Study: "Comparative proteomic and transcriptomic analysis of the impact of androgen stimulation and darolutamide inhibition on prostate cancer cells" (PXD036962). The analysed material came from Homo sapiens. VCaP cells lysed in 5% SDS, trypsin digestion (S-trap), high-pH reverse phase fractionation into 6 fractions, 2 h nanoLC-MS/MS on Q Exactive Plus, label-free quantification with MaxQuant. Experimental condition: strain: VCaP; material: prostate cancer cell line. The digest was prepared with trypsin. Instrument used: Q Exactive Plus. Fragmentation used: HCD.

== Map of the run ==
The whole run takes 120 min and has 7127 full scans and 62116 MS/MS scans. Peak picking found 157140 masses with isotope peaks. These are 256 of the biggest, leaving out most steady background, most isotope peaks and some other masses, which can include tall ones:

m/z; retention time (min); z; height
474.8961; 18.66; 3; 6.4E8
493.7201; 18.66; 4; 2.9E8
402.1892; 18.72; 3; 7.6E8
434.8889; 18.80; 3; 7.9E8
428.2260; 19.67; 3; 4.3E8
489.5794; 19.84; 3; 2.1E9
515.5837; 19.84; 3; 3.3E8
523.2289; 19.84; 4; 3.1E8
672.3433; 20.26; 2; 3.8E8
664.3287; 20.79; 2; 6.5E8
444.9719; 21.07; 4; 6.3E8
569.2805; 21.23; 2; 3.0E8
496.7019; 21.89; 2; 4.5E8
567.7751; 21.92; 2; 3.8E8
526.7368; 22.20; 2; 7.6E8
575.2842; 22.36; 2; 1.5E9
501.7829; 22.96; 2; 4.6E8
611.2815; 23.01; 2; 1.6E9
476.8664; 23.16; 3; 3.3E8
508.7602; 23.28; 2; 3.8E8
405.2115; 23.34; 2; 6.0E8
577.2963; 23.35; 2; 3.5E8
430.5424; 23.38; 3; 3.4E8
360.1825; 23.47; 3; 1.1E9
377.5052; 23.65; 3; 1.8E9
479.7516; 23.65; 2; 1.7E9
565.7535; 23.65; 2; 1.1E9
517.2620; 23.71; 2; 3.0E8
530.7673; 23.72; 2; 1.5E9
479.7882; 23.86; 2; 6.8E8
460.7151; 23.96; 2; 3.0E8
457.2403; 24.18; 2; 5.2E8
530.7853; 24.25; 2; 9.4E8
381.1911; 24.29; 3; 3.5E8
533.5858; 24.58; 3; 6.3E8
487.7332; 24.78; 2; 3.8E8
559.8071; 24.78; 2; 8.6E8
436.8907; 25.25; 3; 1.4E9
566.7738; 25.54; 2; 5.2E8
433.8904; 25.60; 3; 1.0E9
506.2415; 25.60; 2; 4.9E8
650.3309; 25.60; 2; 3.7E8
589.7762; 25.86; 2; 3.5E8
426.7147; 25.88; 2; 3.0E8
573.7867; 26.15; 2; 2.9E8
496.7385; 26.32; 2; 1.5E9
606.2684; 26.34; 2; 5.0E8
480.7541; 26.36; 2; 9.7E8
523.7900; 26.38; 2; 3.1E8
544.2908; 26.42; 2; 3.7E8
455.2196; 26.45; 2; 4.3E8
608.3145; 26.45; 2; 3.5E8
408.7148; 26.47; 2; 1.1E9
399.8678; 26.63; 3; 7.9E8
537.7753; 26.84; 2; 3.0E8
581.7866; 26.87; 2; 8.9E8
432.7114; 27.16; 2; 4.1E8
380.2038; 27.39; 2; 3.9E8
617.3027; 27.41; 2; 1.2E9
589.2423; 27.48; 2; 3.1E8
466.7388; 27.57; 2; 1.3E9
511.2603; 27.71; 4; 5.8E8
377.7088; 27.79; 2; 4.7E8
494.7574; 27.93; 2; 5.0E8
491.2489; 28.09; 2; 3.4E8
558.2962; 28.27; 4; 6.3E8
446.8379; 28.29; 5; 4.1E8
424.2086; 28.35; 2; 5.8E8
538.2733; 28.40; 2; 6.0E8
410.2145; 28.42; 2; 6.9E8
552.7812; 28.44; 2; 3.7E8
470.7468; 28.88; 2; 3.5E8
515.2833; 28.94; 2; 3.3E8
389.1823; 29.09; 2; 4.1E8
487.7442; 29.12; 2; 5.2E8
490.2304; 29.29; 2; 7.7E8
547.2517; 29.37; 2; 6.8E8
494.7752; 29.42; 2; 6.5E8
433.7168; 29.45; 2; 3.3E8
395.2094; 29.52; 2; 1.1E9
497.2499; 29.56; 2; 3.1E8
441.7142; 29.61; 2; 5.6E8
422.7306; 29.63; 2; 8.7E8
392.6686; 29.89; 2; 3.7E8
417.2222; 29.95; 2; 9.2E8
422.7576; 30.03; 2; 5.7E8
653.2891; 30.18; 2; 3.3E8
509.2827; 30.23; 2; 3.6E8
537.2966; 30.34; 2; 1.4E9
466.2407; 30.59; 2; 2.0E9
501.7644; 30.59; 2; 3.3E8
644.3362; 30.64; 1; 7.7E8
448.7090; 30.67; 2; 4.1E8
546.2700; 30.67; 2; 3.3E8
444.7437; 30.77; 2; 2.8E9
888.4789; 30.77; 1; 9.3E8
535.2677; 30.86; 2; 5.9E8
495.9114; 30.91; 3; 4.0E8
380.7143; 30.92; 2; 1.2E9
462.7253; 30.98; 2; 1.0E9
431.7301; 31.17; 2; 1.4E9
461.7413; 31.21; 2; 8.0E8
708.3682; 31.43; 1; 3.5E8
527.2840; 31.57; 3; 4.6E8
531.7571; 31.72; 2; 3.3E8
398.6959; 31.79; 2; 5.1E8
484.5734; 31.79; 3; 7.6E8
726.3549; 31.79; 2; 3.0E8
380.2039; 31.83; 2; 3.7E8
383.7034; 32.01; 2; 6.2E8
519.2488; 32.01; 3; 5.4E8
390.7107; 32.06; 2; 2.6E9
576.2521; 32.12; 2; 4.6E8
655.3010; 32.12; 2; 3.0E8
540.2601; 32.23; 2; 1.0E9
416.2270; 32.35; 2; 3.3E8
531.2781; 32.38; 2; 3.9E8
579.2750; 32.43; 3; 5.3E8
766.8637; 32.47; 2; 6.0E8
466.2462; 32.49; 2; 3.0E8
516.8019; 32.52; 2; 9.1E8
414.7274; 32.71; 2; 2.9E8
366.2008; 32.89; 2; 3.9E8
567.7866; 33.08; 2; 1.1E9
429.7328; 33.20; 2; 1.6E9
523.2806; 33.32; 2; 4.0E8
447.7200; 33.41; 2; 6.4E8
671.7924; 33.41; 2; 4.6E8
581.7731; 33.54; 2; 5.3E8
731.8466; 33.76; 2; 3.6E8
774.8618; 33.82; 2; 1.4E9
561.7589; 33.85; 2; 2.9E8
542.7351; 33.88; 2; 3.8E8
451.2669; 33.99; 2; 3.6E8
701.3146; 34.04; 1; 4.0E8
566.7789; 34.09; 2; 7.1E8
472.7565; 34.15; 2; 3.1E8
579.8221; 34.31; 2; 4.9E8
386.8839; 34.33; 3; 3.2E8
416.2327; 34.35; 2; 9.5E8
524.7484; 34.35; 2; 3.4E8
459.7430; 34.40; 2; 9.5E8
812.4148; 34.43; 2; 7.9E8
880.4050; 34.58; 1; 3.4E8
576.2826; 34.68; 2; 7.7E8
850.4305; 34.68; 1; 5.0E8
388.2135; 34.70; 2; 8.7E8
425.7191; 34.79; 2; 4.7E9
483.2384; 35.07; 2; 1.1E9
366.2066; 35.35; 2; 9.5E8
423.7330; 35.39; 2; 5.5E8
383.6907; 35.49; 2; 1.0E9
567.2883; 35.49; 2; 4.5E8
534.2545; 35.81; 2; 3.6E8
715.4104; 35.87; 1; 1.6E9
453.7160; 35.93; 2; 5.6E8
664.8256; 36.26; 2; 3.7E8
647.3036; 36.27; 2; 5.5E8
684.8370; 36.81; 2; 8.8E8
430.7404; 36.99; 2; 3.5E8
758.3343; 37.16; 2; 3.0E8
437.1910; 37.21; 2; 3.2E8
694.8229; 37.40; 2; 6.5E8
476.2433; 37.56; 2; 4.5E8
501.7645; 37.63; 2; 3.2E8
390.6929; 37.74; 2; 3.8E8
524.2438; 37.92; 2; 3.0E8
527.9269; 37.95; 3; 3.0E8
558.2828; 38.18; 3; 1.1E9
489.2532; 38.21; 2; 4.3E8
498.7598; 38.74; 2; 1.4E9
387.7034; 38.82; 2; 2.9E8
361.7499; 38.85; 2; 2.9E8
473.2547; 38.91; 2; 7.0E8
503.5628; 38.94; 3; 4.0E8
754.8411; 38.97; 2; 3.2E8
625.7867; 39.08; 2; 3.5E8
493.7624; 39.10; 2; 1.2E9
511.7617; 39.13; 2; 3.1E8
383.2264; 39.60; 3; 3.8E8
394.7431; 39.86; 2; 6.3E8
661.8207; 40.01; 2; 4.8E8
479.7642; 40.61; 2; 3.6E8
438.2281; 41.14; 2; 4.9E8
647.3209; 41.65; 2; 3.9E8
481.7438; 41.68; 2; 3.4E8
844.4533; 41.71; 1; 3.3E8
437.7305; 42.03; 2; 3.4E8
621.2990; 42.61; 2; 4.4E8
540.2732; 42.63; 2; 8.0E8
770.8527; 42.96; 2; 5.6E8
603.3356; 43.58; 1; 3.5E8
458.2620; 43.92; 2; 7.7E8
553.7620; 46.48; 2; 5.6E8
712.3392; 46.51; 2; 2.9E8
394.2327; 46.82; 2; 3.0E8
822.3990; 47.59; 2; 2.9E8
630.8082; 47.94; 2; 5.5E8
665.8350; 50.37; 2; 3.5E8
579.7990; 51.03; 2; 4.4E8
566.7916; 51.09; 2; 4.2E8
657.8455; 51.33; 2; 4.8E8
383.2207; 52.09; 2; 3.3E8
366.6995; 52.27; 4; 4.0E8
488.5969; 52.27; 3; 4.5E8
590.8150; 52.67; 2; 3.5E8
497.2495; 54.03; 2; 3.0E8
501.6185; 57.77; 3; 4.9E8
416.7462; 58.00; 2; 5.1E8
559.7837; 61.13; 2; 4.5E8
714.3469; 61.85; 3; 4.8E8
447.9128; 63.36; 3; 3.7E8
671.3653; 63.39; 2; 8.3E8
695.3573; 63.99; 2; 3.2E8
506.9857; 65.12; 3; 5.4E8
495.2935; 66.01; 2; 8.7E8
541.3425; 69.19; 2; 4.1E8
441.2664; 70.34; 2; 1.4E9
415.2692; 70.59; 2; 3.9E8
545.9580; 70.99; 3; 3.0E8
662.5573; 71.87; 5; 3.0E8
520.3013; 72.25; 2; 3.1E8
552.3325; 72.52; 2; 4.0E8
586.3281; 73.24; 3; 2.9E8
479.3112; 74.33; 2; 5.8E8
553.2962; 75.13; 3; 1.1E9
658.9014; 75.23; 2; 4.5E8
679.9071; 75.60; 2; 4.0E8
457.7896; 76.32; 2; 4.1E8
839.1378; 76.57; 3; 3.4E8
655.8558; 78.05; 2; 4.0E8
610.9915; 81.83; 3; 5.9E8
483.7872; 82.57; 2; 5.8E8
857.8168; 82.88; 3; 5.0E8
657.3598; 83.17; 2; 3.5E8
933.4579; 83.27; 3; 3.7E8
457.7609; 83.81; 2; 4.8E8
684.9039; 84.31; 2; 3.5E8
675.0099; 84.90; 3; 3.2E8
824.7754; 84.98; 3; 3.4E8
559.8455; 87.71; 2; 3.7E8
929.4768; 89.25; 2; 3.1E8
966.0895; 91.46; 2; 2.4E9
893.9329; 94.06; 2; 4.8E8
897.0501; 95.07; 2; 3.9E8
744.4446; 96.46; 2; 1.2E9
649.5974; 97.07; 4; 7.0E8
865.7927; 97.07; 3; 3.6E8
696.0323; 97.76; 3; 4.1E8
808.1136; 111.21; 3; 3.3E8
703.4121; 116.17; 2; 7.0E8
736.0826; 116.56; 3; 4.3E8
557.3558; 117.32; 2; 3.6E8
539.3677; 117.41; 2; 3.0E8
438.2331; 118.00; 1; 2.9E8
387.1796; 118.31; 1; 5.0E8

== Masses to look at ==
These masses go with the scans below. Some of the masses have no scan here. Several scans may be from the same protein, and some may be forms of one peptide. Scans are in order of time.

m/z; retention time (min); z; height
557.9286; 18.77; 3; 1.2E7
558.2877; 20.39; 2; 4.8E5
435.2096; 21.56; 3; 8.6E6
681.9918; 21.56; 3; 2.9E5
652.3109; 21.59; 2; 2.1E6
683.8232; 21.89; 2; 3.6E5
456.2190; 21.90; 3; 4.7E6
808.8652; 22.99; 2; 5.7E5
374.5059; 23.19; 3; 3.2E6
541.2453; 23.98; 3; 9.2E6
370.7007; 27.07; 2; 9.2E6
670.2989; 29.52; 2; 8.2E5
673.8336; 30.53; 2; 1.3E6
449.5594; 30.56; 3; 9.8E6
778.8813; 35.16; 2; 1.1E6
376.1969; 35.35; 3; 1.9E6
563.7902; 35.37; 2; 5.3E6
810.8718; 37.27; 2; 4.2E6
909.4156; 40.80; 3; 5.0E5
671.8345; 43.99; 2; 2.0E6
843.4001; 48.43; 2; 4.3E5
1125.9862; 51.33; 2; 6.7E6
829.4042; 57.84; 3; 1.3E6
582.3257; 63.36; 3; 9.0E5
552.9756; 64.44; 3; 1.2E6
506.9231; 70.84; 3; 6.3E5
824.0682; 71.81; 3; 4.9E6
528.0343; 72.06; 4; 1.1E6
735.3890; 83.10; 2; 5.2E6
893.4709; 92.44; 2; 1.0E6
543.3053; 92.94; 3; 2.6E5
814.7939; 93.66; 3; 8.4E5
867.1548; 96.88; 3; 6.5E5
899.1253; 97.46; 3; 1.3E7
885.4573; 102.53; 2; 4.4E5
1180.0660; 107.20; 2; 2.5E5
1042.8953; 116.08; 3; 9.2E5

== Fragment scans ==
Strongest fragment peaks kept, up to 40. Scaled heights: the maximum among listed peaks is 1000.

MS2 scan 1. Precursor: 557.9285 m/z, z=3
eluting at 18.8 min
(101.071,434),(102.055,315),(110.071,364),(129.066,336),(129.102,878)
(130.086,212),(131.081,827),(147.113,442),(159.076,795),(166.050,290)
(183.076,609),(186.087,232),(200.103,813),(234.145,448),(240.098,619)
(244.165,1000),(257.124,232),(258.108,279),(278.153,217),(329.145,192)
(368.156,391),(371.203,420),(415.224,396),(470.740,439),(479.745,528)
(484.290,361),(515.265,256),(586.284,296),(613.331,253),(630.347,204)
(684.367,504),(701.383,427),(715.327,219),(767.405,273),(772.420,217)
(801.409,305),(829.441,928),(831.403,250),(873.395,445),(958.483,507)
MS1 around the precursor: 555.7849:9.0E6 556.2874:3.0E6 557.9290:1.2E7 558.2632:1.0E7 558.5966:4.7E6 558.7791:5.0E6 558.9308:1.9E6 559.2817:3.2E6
Likeliest peptide: AQEQQQQM[+15.9949]AELHSK (very high)
From: Ribosome-binding protein 1 (RRBP1, Q9P2E9)
Peak identities:
ion	m/z
immonium Q	101.071
immonium E	102.055
immonium H	110.071
y1-H2O	129.102
y1-NH3	130.086
y1	147.113
b2-NH3	183.076
b2	200.103
y2	234.145
b3	329.145
y3	371.203
y4	484.290
y5	613.331
y6	684.367
y7-CH4SO	767.405
y7	831.403

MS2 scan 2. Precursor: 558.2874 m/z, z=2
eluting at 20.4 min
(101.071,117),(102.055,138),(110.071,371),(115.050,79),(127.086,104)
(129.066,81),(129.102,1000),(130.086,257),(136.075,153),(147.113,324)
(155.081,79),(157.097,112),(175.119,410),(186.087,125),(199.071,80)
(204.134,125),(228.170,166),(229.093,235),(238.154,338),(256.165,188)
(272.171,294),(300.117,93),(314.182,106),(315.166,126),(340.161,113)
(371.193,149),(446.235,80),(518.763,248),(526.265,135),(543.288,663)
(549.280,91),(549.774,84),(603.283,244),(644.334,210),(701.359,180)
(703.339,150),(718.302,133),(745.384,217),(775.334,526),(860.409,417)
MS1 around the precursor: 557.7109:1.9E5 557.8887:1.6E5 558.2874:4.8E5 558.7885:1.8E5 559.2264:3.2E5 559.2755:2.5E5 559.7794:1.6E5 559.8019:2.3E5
Likeliest peptide: [+27.9949]-KVDTTPNQGK (high)
From: Ribosome-binding protein 1 (RRBP1, Q9P2E9)
Peak identities:
ion	m/z
immonium Q	101.071
a1	129.102
y1-NH3	130.086
y1	147.113
b1	157.097
int. QG	186.087
y2	204.134
a2	228.170
b2-H2O	238.154
b2	256.165
y3-H2O	314.182
y3-NH3	315.166
int. PNQ	340.161
b3	371.193
y4	446.235
y5-NH3	526.265
y5	543.288
prec-H2O^2+	549.280
prec-NH3^2+	549.774
y6	644.334
y7	745.384
y8	860.409

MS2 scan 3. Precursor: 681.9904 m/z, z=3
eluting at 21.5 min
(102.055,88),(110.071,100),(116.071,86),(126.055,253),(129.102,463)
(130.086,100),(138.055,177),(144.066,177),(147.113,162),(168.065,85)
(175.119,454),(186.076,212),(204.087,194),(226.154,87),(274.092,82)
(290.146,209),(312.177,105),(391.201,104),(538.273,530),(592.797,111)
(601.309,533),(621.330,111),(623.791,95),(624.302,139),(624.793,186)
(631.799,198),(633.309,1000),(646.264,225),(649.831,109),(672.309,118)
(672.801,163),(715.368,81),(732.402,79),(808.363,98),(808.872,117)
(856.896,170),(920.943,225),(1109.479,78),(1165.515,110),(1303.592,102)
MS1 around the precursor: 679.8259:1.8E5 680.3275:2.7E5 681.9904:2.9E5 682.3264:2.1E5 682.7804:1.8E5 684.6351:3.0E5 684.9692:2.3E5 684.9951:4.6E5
Likeliest peptide: KPPPSPQPTEEDPEHR, carrying O-linked sugar of composition HexNAc1 (+203.079 Da) at an undetermined site (high)
From: Protein OS-9 (OS9, Q13438)
Peak identities:
ion	m/z
immonium E	102.055
immonium H	110.071
HexNAc fragment	138.055
HexNAc fragment	144.066
HexNAc-2H2O	168.065
y1	175.119
HexNAc-H2O	186.076
HexNAc	204.087
b2	226.154
y2	312.177
y4	538.273
b7-NH3	715.368
b7	732.402
y14^2+	808.363
y14^2+ isotope	808.872
y15^2+	856.896
Y0^2+	920.943
y9	1109.479

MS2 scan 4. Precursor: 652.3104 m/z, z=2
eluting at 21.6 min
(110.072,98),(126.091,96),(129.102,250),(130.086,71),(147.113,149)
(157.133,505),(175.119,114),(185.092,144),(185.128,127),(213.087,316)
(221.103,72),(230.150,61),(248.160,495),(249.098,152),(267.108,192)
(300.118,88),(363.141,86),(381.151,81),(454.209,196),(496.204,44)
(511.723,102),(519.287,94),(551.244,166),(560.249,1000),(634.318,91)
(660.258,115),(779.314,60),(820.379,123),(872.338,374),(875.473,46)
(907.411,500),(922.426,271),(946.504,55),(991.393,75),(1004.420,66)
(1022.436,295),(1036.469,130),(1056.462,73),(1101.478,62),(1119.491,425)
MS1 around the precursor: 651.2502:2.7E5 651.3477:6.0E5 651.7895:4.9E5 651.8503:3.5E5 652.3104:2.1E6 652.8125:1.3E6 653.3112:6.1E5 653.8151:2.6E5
Likeliest peptide: ALPDSGEDRDTK (very high)
From: Striatin (STRN, O43815)
Peak identities:
ion	m/z
y1-H2O	129.102
y1-NH3	130.086
y1	147.113
a2	157.133
int. PD-CO	185.092
b2	185.128
int. PD	213.087
y2-H2O	230.150
y2	248.160
int. PDS	300.118
y8^2+	454.209
y9^2+	511.723
y4	519.287
y10-H2O^2+	551.244
y10^2+	560.249
y5	634.318
y7	820.379
y8	907.411
y9-H2O	1004.420
y9	1022.436
b10	1056.462
y10-H2O	1101.478
y10	1119.491

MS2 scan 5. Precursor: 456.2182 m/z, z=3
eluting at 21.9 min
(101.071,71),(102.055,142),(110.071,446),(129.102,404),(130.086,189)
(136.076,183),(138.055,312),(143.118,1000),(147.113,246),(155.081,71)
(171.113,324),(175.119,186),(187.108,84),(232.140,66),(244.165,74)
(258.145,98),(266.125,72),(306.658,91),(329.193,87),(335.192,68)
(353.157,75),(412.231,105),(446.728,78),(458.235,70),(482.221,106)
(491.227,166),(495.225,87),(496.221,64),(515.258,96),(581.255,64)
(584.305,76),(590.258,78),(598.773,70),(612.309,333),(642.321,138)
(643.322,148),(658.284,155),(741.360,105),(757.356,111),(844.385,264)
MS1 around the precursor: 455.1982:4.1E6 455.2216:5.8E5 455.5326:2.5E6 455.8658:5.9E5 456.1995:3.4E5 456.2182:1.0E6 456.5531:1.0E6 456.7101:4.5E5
Likeliest peptide: AVTNHSVYC[+57.0215]STK (very high)
From: L-xylulose reductase (DCXR, Q7Z4W1)
Peak identities:
ion	m/z
immonium H	110.071
y1-H2O	129.102
y1-NH3	130.086
immonium Y	136.076
a2	143.118
y1	147.113
b2	171.113
int. SV	187.108
a3	244.165
y3	335.192
int. TNH	353.157
y8-H2O^2+	482.221
y8^2+	491.227
y4	495.225
y10-NH3^2+	590.258
y10^2+	598.773
y5	658.284
y6	757.356
y7	844.385

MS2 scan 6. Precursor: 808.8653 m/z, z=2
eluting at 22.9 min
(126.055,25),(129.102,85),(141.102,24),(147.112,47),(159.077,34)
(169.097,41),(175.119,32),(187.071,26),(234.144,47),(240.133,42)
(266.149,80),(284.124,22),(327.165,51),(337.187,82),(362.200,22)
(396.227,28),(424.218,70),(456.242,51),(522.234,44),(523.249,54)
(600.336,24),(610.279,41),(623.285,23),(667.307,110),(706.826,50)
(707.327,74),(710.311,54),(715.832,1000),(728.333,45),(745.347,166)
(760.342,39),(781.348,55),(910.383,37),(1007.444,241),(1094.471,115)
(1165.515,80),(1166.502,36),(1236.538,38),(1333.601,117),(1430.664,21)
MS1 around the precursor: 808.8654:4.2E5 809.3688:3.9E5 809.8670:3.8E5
Likeliest peptide: GEPPAASPEASTC[+57.0215]QSK (very high)
From: Probable helicase senataxin (SETX, Q7Z333)
Peak identities:
ion	m/z
y1-H2O	129.102
int. PA-CO	141.102
y1	147.112
a2	159.077
int. PA	169.097
b2	187.071
y2	234.144
int. PAA	240.133
int. PPA	266.149
b3	284.124
int. PAAS	327.165
int. PPAA	337.187
y3	362.200
int. PPAAS	424.218
y4	522.234
b6	523.249
b7	610.279
y5	623.285
y13^2+	667.307
y14-H2O^2+	706.826
b8	707.327
y6	710.311
y14^2+	715.832
y7	781.348
y8	910.383
y9	1007.444
y10	1094.471
y11	1165.515
y12	1236.538
y13	1333.601
y14	1430.664

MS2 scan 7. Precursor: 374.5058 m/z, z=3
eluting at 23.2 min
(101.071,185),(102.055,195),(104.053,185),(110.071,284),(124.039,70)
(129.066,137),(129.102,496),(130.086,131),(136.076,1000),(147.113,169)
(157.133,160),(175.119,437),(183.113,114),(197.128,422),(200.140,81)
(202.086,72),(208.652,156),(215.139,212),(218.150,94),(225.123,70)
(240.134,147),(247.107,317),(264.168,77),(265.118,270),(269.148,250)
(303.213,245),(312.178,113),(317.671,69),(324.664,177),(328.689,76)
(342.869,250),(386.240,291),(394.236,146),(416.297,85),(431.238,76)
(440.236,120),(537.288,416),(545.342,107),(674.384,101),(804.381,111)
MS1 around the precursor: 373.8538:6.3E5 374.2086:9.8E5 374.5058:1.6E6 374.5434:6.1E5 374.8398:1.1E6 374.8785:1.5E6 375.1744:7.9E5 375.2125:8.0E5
Likeliest peptide: EYYEPQHR (very high)
From: Tumor necrosis factor receptor superfamily member 3 (LTBR, P36941)
Peak identities:
ion	m/z
immonium Q	101.071
a1	102.055
immonium H	110.071
immonium Y	136.076
y1	175.119
a2	265.118
y4^2+	269.148
y2	312.178
y5-H2O^2+	324.664
y3	440.236
y4	537.288

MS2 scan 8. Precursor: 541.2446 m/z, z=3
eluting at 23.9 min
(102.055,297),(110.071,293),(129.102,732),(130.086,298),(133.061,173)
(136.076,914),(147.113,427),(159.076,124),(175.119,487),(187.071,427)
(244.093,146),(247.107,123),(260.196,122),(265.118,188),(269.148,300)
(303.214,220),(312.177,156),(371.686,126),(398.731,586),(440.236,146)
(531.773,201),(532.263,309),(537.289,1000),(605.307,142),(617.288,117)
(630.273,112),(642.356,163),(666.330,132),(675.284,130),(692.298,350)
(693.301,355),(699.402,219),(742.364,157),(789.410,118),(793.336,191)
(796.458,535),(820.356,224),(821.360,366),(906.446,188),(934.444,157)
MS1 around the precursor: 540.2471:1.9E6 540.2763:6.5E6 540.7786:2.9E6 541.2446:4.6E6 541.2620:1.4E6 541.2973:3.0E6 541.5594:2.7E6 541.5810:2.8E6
Relative to scan 7, this peptide measures about 500.22 Da heavier. Recurring here: that scan's y1, y2, y3, y4 and y4^2+.
Likeliest peptide: DQEKEYYEPQHR (very high)
From: Tumor necrosis factor receptor superfamily member 3 (LTBR, P36941)
Peak identities:
ion	m/z
immonium E	102.055
immonium H	110.071
immonium Y	136.076
y1	175.119
b2	244.093
y4^2+	269.148
y2	312.177
y3	440.236
y4	537.289
b5	630.273
y5	666.330
b6	793.336

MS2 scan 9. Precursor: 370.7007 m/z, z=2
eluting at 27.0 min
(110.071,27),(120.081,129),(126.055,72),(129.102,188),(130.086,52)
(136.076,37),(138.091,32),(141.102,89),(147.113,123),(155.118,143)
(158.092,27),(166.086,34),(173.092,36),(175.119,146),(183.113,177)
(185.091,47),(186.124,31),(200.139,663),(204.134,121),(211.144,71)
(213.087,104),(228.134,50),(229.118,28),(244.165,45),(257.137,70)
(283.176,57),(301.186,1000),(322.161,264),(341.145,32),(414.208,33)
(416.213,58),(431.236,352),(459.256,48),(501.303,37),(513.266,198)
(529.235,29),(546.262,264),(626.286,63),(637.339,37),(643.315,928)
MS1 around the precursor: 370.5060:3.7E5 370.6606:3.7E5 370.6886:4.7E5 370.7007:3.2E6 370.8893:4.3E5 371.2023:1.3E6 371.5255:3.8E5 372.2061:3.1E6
Likeliest peptide: NLPDPGK (very high)
From: Sister chromatid cohesion protein PDS5 homolog A (PDS5A, Q29RF7) (or a close relative)
Peak identities:
ion	m/z
y1-H2O	129.102
y1-NH3	130.086
y1	147.113
y2-H2O	186.124
a2	200.139
y2	204.134
b2	228.134
y5^2+	257.137
y3-H2O	283.176
y3	301.186
y4	416.213
y5	513.266

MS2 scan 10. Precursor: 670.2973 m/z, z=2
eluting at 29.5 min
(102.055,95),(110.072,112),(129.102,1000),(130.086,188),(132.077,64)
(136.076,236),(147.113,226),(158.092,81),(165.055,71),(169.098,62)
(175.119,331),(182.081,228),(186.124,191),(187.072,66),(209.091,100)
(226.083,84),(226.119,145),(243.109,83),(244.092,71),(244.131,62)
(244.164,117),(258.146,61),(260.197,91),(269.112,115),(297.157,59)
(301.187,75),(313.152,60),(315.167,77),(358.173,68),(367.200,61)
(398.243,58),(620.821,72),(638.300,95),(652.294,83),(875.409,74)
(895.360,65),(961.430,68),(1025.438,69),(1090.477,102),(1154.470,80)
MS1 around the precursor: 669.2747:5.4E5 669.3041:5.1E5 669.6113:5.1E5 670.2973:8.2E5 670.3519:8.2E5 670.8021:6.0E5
Likeliest peptide: GKENDMEM[+15.9949]EIK (low); GKENDM[+15.9949]EMEIK (low)
From: ESF1 homolog (ESF1, Q9H501)
Peak identities, assuming the first:
ion	m/z
immonium E	102.055
y1-H2O	129.102
y1-NH3	130.086
y1	147.113
b2-NH3	169.098
b2	186.124
y2	260.197
b3-H2O	297.157
b3	315.167
prec-CH4SO^2+	638.300
y8-CH4SO	961.430
y9-CH4SO	1090.477
y9	1154.470

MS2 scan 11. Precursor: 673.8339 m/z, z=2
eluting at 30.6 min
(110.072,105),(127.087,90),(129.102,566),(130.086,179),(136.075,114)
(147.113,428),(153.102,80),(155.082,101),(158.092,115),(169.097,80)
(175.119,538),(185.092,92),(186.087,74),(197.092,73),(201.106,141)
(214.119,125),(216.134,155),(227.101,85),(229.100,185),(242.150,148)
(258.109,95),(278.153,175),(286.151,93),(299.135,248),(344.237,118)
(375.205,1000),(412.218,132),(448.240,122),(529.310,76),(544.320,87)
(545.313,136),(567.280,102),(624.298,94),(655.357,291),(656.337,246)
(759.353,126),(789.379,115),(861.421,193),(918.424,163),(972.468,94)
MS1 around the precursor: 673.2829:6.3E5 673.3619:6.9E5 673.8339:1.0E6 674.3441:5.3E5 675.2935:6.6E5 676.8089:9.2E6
Likeliest peptide: VNSKEEN[+0.9840]GIPMK (very high)
From: Inorganic pyrophosphatase 2, mitochondrial (PPA2, Q9H2U2)
Peak identities:
ion	m/z
y1-H2O	129.102
y1-NH3	130.086
y1	147.113
b2-NH3	197.092
b2	214.119
y2	278.153
y3	375.205
b4-NH3	412.218
y5	545.313
y10^2+	567.280
y11^2+	624.298
y7	789.379
y8	918.424
b9	972.468

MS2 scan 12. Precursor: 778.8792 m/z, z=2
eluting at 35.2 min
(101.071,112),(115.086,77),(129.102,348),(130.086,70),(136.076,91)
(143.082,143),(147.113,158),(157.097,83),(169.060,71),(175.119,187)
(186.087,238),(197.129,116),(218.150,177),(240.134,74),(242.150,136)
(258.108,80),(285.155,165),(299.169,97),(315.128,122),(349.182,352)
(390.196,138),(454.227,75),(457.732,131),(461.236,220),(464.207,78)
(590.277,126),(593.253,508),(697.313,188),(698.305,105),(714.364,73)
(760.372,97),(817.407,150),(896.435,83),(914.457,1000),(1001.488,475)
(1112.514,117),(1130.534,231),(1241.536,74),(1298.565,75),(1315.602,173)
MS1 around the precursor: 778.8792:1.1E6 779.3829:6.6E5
Likeliest peptide: AAVGQESPGGLEAGN[+0.9840]AK (very high)
From: Sister chromatid cohesion protein PDS5 homolog A (PDS5A, Q29RF7)
Peak identities:
ion	m/z
immonium Q	101.071
a2	115.086
y1-H2O	129.102
y1-NH3	130.086
b2	143.082
y1	147.113
int. VG	157.097
int. GQ	186.087
y2	218.150
b3	242.150
int. QE	258.108
int. VGQ	285.155
b4	299.169
int. GQE	315.128
y4	390.196
int. PGGLE	454.227
y10^2+	457.732
y5	461.236
y6	590.277
y9	817.407
y10	914.457
y11	1001.488
y12-H2O	1112.514
y12	1130.534
y14	1315.602

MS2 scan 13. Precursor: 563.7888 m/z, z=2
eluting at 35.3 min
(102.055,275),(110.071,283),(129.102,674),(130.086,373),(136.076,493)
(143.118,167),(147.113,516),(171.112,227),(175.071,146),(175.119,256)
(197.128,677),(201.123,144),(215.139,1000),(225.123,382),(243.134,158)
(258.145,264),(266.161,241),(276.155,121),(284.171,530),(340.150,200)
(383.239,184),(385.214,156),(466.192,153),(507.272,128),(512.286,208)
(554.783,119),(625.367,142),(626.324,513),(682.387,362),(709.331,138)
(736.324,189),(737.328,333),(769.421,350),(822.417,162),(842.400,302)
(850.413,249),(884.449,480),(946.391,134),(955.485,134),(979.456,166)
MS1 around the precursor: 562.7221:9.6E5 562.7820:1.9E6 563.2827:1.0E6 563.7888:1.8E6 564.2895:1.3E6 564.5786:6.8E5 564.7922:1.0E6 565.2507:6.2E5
Likeliest peptide: ELDSGLEVHK (very high)
From: BTB/POZ domain-containing protein KCTD3 (KCTD3, Q9Y597)
Peak identities:
ion	m/z
a1	102.055
immonium H	110.071
y1-H2O	129.102
y1-NH3	130.086
int. GL-CO	143.118
y1	147.113
int. GL	171.112
a2	215.139
b2-H2O	225.123
b2	243.134
int. SGL	258.145
y2-H2O	266.161
y2	284.171
b3-H2O	340.150
y3	383.239
y7^2+	385.214
y4	512.286
prec-H2O^2+	554.783
y5	625.367
y6	682.387
y7	769.421
y8	884.449

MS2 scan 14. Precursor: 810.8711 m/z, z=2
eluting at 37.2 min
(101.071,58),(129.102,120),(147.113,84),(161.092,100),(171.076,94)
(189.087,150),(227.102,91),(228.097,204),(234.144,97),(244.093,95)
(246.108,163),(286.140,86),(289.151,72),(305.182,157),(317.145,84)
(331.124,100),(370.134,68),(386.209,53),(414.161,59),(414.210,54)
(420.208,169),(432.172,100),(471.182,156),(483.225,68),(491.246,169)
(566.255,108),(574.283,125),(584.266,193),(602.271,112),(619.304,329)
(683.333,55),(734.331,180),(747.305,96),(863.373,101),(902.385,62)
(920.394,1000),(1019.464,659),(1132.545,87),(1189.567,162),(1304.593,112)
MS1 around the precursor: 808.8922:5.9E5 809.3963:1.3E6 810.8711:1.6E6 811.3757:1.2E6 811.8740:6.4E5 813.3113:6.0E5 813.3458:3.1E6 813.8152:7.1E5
Likeliest peptide: TSGADGLVGEDGAADASK (very high)
From: Proline-rich protein 12 (PRR12, Q9ULL5)
Peak identities:
ion	m/z
y1-H2O	129.102
y1	147.113
a2	161.092
b2-H2O	171.076
b2	189.087
b3-H2O	228.097
y2	234.144
int. GAD	244.093
b3	246.108
int. DGL	286.140
a4	289.151
y3	305.182
b4	317.145
int. SGAD	331.124
b5-H2O	414.161
y4	420.208
b5	432.172
b6-H2O	471.182
y5	491.246
b7-H2O	584.266
y7	619.304
b8-H2O	683.333
y8	734.331
y9	863.373
y10-H2O	902.385
y10	920.394
y11	1019.464
y12	1132.545
y13	1189.567
y14	1304.593

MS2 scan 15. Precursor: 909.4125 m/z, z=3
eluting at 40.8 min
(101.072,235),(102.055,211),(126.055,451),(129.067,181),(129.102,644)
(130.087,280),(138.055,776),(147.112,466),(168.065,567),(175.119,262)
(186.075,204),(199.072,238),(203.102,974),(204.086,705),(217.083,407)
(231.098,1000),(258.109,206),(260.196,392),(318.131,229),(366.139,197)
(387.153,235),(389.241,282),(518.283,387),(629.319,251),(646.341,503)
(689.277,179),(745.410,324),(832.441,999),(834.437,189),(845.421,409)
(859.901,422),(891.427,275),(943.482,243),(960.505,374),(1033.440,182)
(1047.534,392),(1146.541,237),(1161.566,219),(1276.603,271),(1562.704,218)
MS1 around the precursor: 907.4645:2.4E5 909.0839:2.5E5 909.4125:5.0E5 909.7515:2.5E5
Likeliest peptide: TESENQKESLSSEDNSQSVQEELK isolated at M+1 (high)
From: Rab effector MyRIP (MYRIP, Q8NFW9)
Peak identities:
ion	m/z
immonium Q	101.072
immonium E	102.055
y1-H2O	129.102
y1-NH3	130.087
y1	147.112
int. ES-H2O	199.072
a2	203.102
int. ES	217.083
b2	231.098
int. QE	258.109
y2	260.196
b3	318.131
int. QEE	387.153
y3	389.241
y4	518.283
y5-NH3	629.319
y5	646.341
b6	689.277
y6	745.410
y7	832.441
y8-NH3	943.482
y8	960.505
b9	1033.440
y9	1047.534
b10	1146.541
y10	1161.566
y11	1276.603
y14-NH3	1562.704

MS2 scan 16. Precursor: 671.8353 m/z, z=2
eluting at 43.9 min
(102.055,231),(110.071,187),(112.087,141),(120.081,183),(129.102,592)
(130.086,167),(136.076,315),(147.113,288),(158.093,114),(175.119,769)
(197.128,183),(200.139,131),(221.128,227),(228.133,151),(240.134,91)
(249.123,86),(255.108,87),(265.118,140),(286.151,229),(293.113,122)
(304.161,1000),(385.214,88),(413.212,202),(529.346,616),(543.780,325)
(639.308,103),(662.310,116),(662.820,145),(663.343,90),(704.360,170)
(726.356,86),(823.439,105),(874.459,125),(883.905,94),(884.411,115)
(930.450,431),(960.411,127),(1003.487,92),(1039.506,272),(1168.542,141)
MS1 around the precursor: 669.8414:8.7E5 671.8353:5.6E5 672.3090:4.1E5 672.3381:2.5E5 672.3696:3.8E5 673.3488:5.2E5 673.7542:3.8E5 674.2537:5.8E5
Likeliest peptide: [+27.9949]-IDRPEAISEER (moderate)
From: Small COPII coat GTPase SAR1B (SAR1B, Q9Y6B6), if the peptide is right
Peak identities:
ion	m/z
immonium E	102.055
immonium R-NH3	112.087
y1-NH3	158.093
y1	175.119
y2-H2O	286.151
y2	304.161
a3	385.214
b3	413.212
y9^2+	543.780
b5	639.308
prec-H2O^2+	662.820
y6	704.360
b7	823.439
y8	930.450
b9	1039.506
b10	1168.542

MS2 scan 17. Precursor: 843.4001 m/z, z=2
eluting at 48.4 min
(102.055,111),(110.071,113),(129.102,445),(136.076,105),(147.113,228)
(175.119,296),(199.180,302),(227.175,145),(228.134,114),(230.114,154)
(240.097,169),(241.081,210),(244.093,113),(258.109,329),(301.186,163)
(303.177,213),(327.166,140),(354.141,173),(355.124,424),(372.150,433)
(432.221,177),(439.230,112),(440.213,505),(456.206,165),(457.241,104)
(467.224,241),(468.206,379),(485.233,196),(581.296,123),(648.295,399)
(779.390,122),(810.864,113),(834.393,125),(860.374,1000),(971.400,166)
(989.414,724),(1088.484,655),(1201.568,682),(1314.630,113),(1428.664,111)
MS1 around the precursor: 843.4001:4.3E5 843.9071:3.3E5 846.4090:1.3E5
Likeliest peptide: QENILVEPDTDEQR (very high)
From: DNA replication complex GINS protein SLD5 (GINS4, Q9BRT9)
Peak identities:
ion	m/z
immonium E	102.055
y1	175.119
int. IL-CO	199.180
int. IL	227.175
int. NI	228.134
a2	230.114
b2-H2O	240.097
b2-NH3	241.081
int. EN	244.093
b2	258.109
y2	303.177
b3-H2O	354.141
b3-NH3	355.124
b3	372.150
y3	432.221
a4	457.241
b4-H2O	467.224
b4-NH3	468.206
b4	485.233
b5-NH3	581.296
y5	648.295
prec-H2O^2+	834.393
y7	860.374
y8-H2O	971.400
y8	989.414
y9	1088.484
y10	1201.568

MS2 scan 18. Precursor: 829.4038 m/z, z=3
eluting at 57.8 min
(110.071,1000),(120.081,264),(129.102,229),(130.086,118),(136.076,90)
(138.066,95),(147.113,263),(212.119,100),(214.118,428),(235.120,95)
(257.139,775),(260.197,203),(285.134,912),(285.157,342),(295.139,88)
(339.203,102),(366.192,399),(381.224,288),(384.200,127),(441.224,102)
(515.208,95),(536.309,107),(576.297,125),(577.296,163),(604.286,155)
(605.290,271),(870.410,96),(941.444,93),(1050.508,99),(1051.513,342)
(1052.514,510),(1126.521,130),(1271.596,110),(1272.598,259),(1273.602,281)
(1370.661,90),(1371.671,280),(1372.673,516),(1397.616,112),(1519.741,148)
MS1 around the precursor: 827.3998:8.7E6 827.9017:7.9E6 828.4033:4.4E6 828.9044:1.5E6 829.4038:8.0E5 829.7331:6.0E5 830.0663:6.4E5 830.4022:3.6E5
Likeliest peptide: VNAVNPTVVM[+15.9949]TSMGQATWSDPHK (low); VNAVNPTVVMTSM[+15.9949]GQATWSDPHK (low)
From: L-xylulose reductase (DCXR, Q7Z4W1)
Peak identities, assuming the first:
ion	m/z
immonium H	110.071
y1-H2O	129.102
y1-NH3	130.086
y1	147.113
b2	214.118
b3	285.157
y3	381.224
y7	870.410
y8	941.444
y10	1126.521

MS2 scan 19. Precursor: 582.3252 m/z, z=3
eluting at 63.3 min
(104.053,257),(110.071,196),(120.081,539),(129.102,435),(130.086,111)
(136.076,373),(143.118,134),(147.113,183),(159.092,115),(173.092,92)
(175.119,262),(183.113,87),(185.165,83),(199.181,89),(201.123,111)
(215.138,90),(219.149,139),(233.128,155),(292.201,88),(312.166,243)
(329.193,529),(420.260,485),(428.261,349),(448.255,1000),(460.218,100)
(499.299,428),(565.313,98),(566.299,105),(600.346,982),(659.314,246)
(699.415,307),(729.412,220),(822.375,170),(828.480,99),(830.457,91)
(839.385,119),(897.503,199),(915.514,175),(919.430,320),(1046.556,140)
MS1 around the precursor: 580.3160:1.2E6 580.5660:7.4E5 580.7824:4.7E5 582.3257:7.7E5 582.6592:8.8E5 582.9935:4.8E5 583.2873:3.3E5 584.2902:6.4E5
Likeliest peptide: KTLSGLEVSMVTAVPGR (very high)
From: Glutathione reductase, mitochondrial (GSR, P00390)
Peak identities:
ion	m/z
immonium M	104.053
int. TA	173.092
y1	175.119
int. LS-H2O	183.113
int. LS	201.123
int. TL	215.138
y3-NH3	312.166
y3	329.193
y4	428.261
y5	499.299
y6	600.346
y7	699.415
b7	729.412
b8	828.480
y8	830.457
b9-H2O	897.503
b9	915.514
b10	1046.556

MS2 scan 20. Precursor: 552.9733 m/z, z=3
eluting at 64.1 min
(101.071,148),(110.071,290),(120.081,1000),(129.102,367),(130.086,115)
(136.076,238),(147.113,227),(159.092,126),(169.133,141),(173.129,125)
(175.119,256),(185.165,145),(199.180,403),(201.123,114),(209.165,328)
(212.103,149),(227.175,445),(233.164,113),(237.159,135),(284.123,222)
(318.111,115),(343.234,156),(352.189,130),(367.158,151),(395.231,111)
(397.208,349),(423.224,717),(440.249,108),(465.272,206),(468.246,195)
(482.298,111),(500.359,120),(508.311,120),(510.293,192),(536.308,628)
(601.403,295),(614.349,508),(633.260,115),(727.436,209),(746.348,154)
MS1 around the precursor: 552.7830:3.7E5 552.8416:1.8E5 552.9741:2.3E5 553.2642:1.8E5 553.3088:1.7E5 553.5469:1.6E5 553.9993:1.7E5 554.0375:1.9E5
Likeliest peptide: IPDHDPAPNVTVLLR (high)
From: Ribosome-binding protein 1 (RRBP1, Q9P2E9)
Peak identities:
ion	m/z
immonium H	110.071
y1	175.119
y4	500.359
y5	601.403
b7	746.348

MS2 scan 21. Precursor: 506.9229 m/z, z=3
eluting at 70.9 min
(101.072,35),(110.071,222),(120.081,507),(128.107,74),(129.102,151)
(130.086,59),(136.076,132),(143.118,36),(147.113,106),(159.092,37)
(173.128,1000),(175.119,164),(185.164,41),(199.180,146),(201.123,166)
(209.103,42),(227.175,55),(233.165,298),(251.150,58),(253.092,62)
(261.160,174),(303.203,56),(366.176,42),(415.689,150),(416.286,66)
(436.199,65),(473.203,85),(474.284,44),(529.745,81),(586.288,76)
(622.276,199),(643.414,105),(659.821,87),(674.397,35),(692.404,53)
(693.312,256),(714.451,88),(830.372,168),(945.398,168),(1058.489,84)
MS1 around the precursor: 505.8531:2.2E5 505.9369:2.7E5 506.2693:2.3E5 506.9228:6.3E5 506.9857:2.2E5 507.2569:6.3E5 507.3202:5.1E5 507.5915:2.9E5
Likeliest peptide: SIFLIDHAWTC[+57.0215]R (very high)
From: Tubulin--tyrosine ligase-like protein 12 (TTLL12, Q14166)
Peak identities:
ion	m/z
immonium H	110.071
immonium F	120.081
immonium W	159.092
a2	173.128
y1	175.119
int. LI-CO	199.180
b2	201.123
int. HA	209.103
int. LI	227.175
int. IF-CO	233.165
int. DH	253.092
int. IF	261.160
int. IDH	366.176
y6^2+	415.689
y3	436.199
y7^2+	473.203
y8^2+	529.745
y9^2+	586.288
y4	622.276
y10^2+	659.821
y5	693.312
y6	830.372
y7	945.398
y8	1058.489

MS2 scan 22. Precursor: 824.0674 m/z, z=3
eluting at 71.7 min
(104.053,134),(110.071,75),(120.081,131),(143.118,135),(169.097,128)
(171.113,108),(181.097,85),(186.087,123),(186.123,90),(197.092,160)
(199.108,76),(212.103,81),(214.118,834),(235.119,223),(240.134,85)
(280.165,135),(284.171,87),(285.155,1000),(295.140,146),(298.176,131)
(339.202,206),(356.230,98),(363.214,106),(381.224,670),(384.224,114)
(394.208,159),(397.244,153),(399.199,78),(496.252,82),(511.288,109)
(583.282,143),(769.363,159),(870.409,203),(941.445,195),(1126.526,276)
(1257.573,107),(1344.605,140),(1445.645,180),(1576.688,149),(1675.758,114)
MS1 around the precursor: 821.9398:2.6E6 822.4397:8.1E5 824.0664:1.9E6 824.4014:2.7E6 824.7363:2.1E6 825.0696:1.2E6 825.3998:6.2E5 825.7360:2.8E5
Likeliest peptide: VNAVNPTVVMTSMGQATWSDPHK (very high)
From: L-xylulose reductase (DCXR, Q7Z4W1)
Peak identities:
ion	m/z
immonium M	104.053
immonium H	110.071
int. AV-CO	143.118
int. AV	171.113
int. PT-H2O	181.097
int. NA	186.087
a2	186.123
b2-NH3	197.092
int. PT	199.108
int. NP	212.103
b2	214.118
int. PH	235.119
int. PTV-H2O	280.165
y2	284.171
b3	285.155
int. PTV	298.176
a4	356.230
y3-H2O	363.214
y3	381.224
b4	384.224
int. PTVV	397.244
int. NAVN	399.199
y4	496.252
y5	583.282
y6	769.363
y7	870.409
y8	941.445
y10	1126.526
y11	1257.573
y12	1344.605
y13	1445.645
y14	1576.688
y15	1675.758

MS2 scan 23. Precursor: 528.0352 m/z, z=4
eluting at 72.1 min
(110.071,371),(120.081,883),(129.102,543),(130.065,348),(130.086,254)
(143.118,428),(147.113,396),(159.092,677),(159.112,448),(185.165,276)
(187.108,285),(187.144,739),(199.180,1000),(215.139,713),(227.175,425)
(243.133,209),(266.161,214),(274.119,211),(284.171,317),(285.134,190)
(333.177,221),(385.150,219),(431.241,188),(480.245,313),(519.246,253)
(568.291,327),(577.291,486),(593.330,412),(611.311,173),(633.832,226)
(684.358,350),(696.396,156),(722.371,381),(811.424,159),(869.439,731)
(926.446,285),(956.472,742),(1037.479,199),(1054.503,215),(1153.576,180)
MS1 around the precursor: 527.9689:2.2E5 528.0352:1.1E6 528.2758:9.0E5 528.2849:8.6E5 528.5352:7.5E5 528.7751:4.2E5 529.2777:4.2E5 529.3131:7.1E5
Likeliest peptide: LLESWLTLVQDDKHFHK (very high)
From: Exportin-4 (XPO4, Q9C0E2)
Peak identities:
ion	m/z
immonium H	110.071
immonium F	120.081
y1-H2O	129.102
y1-NH3	130.086
y1	147.113
immonium W	159.092
int. LT-CO	187.144
a2	199.180
int. LT	215.139
b2	227.175
int. LE	243.133
y2-H2O	266.161
int. SW	274.119
y2	284.171
int. HF	285.134
y3	431.241
y8-NH3^2+	519.246
y9^2+	577.291
b5-H2O	611.311
y10^2+	633.832
y11^2+	684.358
y5	696.396
y6	811.424
y7	926.446
y8-NH3	1037.479
y8	1054.503
y9	1153.576
Likely also present: VSFELFADK (2+, m/z 528.27): b2 187.108, y3 333.177, y4 480.245, y5 593.330, y6 722.371, y7 869.439, y8 956.472

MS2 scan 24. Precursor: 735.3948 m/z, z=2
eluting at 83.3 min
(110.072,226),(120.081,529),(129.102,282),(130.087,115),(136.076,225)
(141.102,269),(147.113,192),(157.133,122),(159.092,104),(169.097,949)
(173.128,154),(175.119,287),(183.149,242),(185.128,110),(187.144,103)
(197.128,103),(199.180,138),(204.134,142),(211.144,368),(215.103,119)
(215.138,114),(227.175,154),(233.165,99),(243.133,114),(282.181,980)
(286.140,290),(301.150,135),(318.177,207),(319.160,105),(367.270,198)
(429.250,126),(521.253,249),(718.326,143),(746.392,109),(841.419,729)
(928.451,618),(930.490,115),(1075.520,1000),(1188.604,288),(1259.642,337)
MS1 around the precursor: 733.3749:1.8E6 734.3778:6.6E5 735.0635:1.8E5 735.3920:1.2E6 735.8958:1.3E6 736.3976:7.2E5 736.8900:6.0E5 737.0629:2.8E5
Likeliest peptide: IPAIFSPAFYTSR (very high)
From: TNF receptor-associated factor 2 (TRAF2, Q12933)
Peak identities:
ion	m/z
immonium F	120.081
immonium Y	136.076
int. PA-CO	141.102
int. AI-CO	157.133
int. PA	169.097
y1	175.119
a2	183.149
int. AI	185.128
b2	211.144
b3	282.181
int. PAIF	429.250
y7	841.419
y8	928.451
y9	1075.520
y10	1188.604
y11	1259.642

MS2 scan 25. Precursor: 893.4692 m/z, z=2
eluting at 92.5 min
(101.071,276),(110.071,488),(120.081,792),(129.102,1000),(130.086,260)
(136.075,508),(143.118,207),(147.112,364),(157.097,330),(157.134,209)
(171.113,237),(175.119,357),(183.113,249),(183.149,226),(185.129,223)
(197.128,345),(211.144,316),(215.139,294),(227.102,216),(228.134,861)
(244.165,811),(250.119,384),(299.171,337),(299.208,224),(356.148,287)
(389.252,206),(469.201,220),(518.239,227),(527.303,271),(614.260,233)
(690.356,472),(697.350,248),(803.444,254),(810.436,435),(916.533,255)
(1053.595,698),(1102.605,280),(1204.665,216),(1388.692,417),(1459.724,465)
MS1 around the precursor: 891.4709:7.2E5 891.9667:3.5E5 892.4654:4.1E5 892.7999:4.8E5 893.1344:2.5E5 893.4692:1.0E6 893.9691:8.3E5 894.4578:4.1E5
Likeliest peptide: VGAVAGNDWLIWDITR (very high)
From: Nucleoporin Nup37 (NUP37, Q8NFH4)
Peak identities:
ion	m/z
a2	129.102
b2	157.097
y1	175.119
b3	228.134
int. GAVA	299.171
y3	389.252
y5	690.356
y6	803.444
y7	916.533
y8	1102.605
y11	1388.692
y12	1459.724

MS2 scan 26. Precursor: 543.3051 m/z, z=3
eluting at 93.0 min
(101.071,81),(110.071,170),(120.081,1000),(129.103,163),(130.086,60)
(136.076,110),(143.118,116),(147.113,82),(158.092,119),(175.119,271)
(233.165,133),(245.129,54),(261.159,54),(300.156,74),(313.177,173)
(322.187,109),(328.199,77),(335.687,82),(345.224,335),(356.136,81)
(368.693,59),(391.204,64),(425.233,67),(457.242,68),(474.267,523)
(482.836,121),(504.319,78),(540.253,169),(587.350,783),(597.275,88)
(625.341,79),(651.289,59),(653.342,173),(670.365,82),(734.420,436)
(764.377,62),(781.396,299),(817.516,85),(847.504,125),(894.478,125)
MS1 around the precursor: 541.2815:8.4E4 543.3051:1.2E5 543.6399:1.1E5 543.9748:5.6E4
Likeliest peptide: ALHW[+31.9898]LQLFLEGLR (high)
From: Ceramide-1-phosphate transfer protein (CPTP, Q5TA50)
Peak identities:
ion	m/z
immonium Q	101.071
immonium H	110.071
immonium F	120.081
y1-NH3	158.092
y1	175.119
int. LF-CO	233.165
int. LF	261.159
int. LEG	300.156
b3	322.187
y3-NH3	328.199
y3	345.224
int. HW[+31.9898]	356.136
b6^2+	391.204
y4-NH3	457.242
y4	474.267
b4	540.253
y5	587.350
int. HW[+31.9898]LQ	597.275
a5	625.341
b5	653.342
y6	734.420
b6-NH3	764.377
b6	781.396
y7	847.504
b7	894.478

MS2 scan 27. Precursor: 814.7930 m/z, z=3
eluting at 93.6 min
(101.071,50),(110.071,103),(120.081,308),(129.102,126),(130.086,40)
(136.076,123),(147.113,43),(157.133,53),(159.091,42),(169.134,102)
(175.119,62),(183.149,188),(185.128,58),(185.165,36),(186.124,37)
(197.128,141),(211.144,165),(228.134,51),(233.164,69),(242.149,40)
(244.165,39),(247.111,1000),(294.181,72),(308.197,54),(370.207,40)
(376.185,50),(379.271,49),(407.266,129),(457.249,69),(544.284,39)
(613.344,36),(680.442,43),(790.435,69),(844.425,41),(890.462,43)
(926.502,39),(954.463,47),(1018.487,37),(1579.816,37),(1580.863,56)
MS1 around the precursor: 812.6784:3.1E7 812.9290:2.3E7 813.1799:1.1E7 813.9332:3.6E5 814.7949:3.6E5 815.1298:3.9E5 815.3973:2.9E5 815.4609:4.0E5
Likeliest peptide: KYAHLVDVGQVGVNVPIPVPLPM (low)
From: Methylmalonate-semialdehyde/malonate-semialdehyde dehydrogenase [acylating], mitochondrial (ALDH6A1, Q02252), if the peptide is right
Peak identities:
ion	m/z
immonium Q	101.071
immonium H	110.071
immonium Y	136.076
y2	247.111
int. PVP	294.181
int. PIP	308.197
int. VGVN	370.207
int. VPIP	407.266
y4	457.249
b5	613.344
b15^2+	790.435
b8	926.502

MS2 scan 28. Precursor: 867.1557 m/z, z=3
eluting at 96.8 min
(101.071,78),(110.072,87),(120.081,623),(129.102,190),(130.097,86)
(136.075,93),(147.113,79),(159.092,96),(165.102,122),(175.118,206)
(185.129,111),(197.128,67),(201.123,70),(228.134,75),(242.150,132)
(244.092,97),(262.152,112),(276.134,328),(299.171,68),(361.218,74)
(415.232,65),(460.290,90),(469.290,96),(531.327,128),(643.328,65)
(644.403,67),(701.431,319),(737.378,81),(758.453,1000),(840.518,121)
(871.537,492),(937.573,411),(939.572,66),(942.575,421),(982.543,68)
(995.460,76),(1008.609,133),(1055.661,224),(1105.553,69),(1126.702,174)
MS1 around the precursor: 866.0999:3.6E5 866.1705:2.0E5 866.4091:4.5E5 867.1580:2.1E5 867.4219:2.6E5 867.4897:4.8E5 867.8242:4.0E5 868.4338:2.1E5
Likeliest peptide: IQDKPSSILTDQFALALGGIAVVSR (very high)
From: AT-rich interactive domain-containing protein 5B (ARID5B, Q14865)
Peak identities:
ion	m/z
immonium Q	101.071
immonium F	120.081
y1	175.118
int. AL	185.129
int. SI	201.123
int. LGG	228.134
b2	242.150
int. QD	244.092
y2	262.152
int. QF	276.134
int. ALGG	299.171
y3	361.218
y4	460.290
y5	531.327
y6	644.403
y7	701.431
b13^2+	737.378
y8	758.453
y9	871.537
y10	942.575
b9	982.543
y11	1055.661
y12	1126.702

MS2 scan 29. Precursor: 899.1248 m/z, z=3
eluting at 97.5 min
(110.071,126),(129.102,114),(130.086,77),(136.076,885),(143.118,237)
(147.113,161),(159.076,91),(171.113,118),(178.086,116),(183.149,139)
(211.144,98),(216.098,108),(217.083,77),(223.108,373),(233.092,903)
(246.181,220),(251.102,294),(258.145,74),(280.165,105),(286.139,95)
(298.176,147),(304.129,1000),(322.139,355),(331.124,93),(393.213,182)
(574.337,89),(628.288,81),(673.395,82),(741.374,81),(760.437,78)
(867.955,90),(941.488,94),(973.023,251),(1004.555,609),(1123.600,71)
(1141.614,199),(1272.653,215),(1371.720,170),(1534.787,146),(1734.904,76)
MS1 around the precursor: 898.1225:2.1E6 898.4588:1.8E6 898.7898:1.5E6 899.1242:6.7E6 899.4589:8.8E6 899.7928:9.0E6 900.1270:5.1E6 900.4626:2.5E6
Likeliest peptide: YSAVDTNPLSLYVMHPFWNTIVK (very high)
From: Ethanolaminephosphotransferase 1 (SELENOI, Q9C0D9)
Peak identities:
ion	m/z
immonium H	110.071
y1-H2O	129.102
y1-NH3	130.086
immonium Y	136.076
int. AV-CO	143.118
y1	147.113
int. SA	159.076
int. AV	171.113
int. PL-CO	183.149
int. PL	211.144
int. TN	216.098
int. DT	217.083
a2	223.108
b2-H2O	233.092
y2	246.181
b2	251.102
int. SAV	258.145
int. PLS-H2O	280.165
int. AVD	286.139
int. PLS	298.176
b3-H2O	304.129
b3	322.139
int. DTN	331.124
int. PLSLYV	673.395
y6	760.437
y14^2+	867.955
y16^2+	973.023
y8	1004.555
y9-H2O	1123.600
y9	1141.614
y10	1272.653
y11	1371.720
y12	1534.787
y14	1734.904

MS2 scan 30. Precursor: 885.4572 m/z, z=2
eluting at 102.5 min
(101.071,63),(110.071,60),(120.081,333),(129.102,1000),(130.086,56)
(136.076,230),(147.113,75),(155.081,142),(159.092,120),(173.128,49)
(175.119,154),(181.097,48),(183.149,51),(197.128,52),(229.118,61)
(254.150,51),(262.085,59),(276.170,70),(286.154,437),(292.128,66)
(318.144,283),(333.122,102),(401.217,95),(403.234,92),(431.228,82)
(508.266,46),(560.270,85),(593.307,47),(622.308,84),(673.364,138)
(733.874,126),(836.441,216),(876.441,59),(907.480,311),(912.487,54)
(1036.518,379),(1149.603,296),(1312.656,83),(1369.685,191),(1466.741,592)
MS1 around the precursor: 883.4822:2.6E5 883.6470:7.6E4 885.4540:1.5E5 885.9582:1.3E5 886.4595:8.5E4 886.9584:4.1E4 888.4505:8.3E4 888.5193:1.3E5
Likeliest peptide: [+27.9949]-FKPGYLEATLNWFR (moderate); FK[+27.9949]PGYLEATLNWFR (very low)
From: Inorganic pyrophosphatase 2, mitochondrial (PPA2, Q9H2U2)
Peak identities, assuming the first:
ion	m/z
immonium F	120.081
immonium Y	136.076
int. PG	155.081
immonium W	159.092
y1	175.119
a2	276.170
b2-H2O	286.154
int. PGY	318.144
b3	401.217
int. PGYL	431.228
y3	508.266
int. PGYLE	560.270
y4	622.308
y12^2+	733.874
y6	836.441
prec-H2O^2+	876.441
y7	907.480
y8	1036.518
y9	1149.603
y10	1312.656
y11	1369.685
y12	1466.741

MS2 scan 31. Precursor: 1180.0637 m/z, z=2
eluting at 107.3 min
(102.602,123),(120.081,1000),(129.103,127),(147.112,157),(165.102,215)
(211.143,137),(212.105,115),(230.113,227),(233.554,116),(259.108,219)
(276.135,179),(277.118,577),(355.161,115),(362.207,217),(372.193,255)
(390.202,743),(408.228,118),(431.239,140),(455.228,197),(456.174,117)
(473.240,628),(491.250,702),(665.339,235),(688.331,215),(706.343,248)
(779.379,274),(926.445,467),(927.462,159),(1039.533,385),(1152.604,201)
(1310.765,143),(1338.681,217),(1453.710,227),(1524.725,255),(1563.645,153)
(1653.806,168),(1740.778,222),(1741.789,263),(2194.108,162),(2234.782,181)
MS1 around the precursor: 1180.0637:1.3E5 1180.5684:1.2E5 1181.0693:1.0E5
Likeliest peptide: [+27.9949]-FTLTQSEADADILFNFSHFK (high)
From: Tubulin--tyrosine ligase-like protein 12 (TTLL12, Q14166)
Peak identities:
ion	m/z
immonium F	120.081
y1-H2O	129.103
y1	147.112
int. TQ	230.113
b2-H2O	259.108
b2	277.118
a3	362.207
b3-H2O	372.193
b3	390.202
y3	431.239
b4-H2O	473.240
b4	491.250
y5	665.339
b6-H2O	688.331
b6	706.343
y6	779.379
y7	926.445
y8	1039.533
y9	1152.604
y11	1338.681
y12	1453.710
y13	1524.725
y14	1653.806

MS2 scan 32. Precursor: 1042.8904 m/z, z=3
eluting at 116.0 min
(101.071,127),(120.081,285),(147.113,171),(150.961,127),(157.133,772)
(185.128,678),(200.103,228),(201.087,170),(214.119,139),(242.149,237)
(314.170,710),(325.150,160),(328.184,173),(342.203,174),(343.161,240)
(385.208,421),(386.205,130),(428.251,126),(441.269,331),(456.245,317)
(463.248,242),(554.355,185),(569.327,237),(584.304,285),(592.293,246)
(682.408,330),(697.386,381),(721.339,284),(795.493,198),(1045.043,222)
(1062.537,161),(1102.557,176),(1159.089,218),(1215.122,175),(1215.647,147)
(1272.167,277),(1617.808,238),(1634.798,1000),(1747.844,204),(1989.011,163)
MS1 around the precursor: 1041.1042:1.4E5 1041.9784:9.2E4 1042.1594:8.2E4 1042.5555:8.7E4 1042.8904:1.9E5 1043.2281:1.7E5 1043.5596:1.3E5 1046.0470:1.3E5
Likeliest peptide: ALEAAQIIIDVLQ[+0.9840]LPMSKEELVEESQTK (high)
From: Pseudouridine-5'-phosphatase (PUDP, Q08623)
Peak identities:
ion	m/z
immonium Q	101.071
y1	147.113
a2	157.133
b2	185.128
int. AQ	200.103
int. EA	201.087
int. QI	242.149
b3	314.170
int. IDV	328.184
int. IID	342.203
b4	385.208
a5	428.251
int. IIDV	441.269
b5	456.245
y4	463.248
b6	584.304
y5	592.293
b7	697.386
y6	721.339
y18^2+	1045.043
y9	1062.537
y19^2+	1102.557
y20^2+	1159.089
y21^2+	1215.647
y22^2+	1272.167
y14	1634.798
y15	1747.844

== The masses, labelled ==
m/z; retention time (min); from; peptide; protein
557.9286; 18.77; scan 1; AQEQQQQM[+15.9949]AELHSK; RRBP1
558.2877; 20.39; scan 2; [+27.9949]-KVDTTPNQGK; RRBP1
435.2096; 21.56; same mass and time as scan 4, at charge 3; ALPDSGEDRDTK; STRN
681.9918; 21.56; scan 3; KPPPSPQPTEEDPEHR with O-linked sugar of composition HexNAc1 (+203.079 Da); the site is not settled; OS9
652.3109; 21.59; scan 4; ALPDSGEDRDTK; STRN
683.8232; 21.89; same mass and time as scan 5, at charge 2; AVTNHSVYC[+57.0215]STK; DCXR
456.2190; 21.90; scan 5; AVTNHSVYC[+57.0215]STK; DCXR
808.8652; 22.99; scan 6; GEPPAASPEASTC[+57.0215]QSK; SETX
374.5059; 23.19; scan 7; EYYEPQHR; LTBR
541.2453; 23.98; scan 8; DQEKEYYEPQHR; LTBR
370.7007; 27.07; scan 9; NLPDPGK; PDS5A (or a close relative)
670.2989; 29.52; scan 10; GKENDMEM[+15.9949]EIK (site uncertain); ESF1
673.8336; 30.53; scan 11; VNSKEEN[+0.9840]GIPMK; PPA2
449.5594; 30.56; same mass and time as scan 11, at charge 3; VNSKEEN[+0.9840]GIPMK; PPA2
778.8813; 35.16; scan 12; AAVGQESPGGLEAGN[+0.9840]AK; PDS5A
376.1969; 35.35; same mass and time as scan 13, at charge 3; ELDSGLEVHK; KCTD3
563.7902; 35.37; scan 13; ELDSGLEVHK; KCTD3
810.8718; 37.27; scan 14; TSGADGLVGEDGAADASK; PRR12
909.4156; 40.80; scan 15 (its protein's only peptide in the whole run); TESENQKESLSSEDNSQSVQEELK isolated at M+1; MYRIP (rests on one peptide)
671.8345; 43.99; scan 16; [+27.9949]-IDRPEAISEER (uncertain); SAR1B, if the peptide is right
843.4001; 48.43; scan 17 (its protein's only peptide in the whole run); QENILVEPDTDEQR; GINS4 (rests on one peptide)
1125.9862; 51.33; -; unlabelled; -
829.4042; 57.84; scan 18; VNAVNPTVVM[+15.9949]TSMGQATWSDPHK (site uncertain); DCXR
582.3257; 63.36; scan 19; KTLSGLEVSMVTAVPGR; GSR
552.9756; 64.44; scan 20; IPDHDPAPNVTVLLR; RRBP1
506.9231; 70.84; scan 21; SIFLIDHAWTC[+57.0215]R; TTLL12
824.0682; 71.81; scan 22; VNAVNPTVVMTSMGQATWSDPHK; DCXR
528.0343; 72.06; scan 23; LLESWLTLVQDDKHFHK; XPO4
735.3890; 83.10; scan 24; IPAIFSPAFYTSR; TRAF2
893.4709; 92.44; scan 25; VGAVAGNDWLIWDITR; NUP37
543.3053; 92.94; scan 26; ALHW[+31.9898]LQLFLEGLR; CPTP
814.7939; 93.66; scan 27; KYAHLVDVGQVGVNVPIPVPLPM (uncertain); ALDH6A1, if the peptide is right
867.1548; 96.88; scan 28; IQDKPSSILTDQFALALGGIAVVSR; ARID5B
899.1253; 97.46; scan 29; YSAVDTNPLSLYVMHPFWNTIVK; SELENOI
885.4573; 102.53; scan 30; [+27.9949]-FKPGYLEATLNWFR (site uncertain); PPA2
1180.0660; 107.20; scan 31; [+27.9949]-FTLTQSEADADILFNFSHFK; TTLL12
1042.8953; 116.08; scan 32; ALEAAQIIIDVLQ[+0.9840]LPMSKEELVEESQTK; PUDP

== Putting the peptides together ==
- Scans 1, 2 and 20: 3 peptides of Ribosome-binding protein 1 (RRBP1, Q9P2E9). These scans cover residues 83-97, 271-280 and 908-921 of its 1410 residues.
- Scans 5, 18 and 22: 2 peptides of L-xylulose reductase (DCXR, Q7Z4W1). These scans cover residues 142-153 and 174-196 of its 244 residues.
- Scans 7 and 8: 2 peptides of Tumor necrosis factor receptor superfamily member 3 (LTBR, P36941). These scans cover residues 45-56 of its 435 residues.
- Scans 9 and 12: 2 peptides of Sister chromatid cohesion protein PDS5 homolog A (PDS5A, Q29RF7). These scans cover residues 545-551 and 1299-1315 of its 1337 residues. 1 of the peptides could also come from a close relative.
- Scans 11 and 30: 2 peptides of Inorganic pyrophosphatase 2, mitochondrial (PPA2, Q9H2U2). These scans cover residues 70-81 and 226-239 of its 334 residues.
- Scans 21 and 31: 2 peptides of Tubulin--tyrosine ligase-like protein 12 (TTLL12, Q14166). These scans cover residues 116-127 and 323-342 of its 644 residues.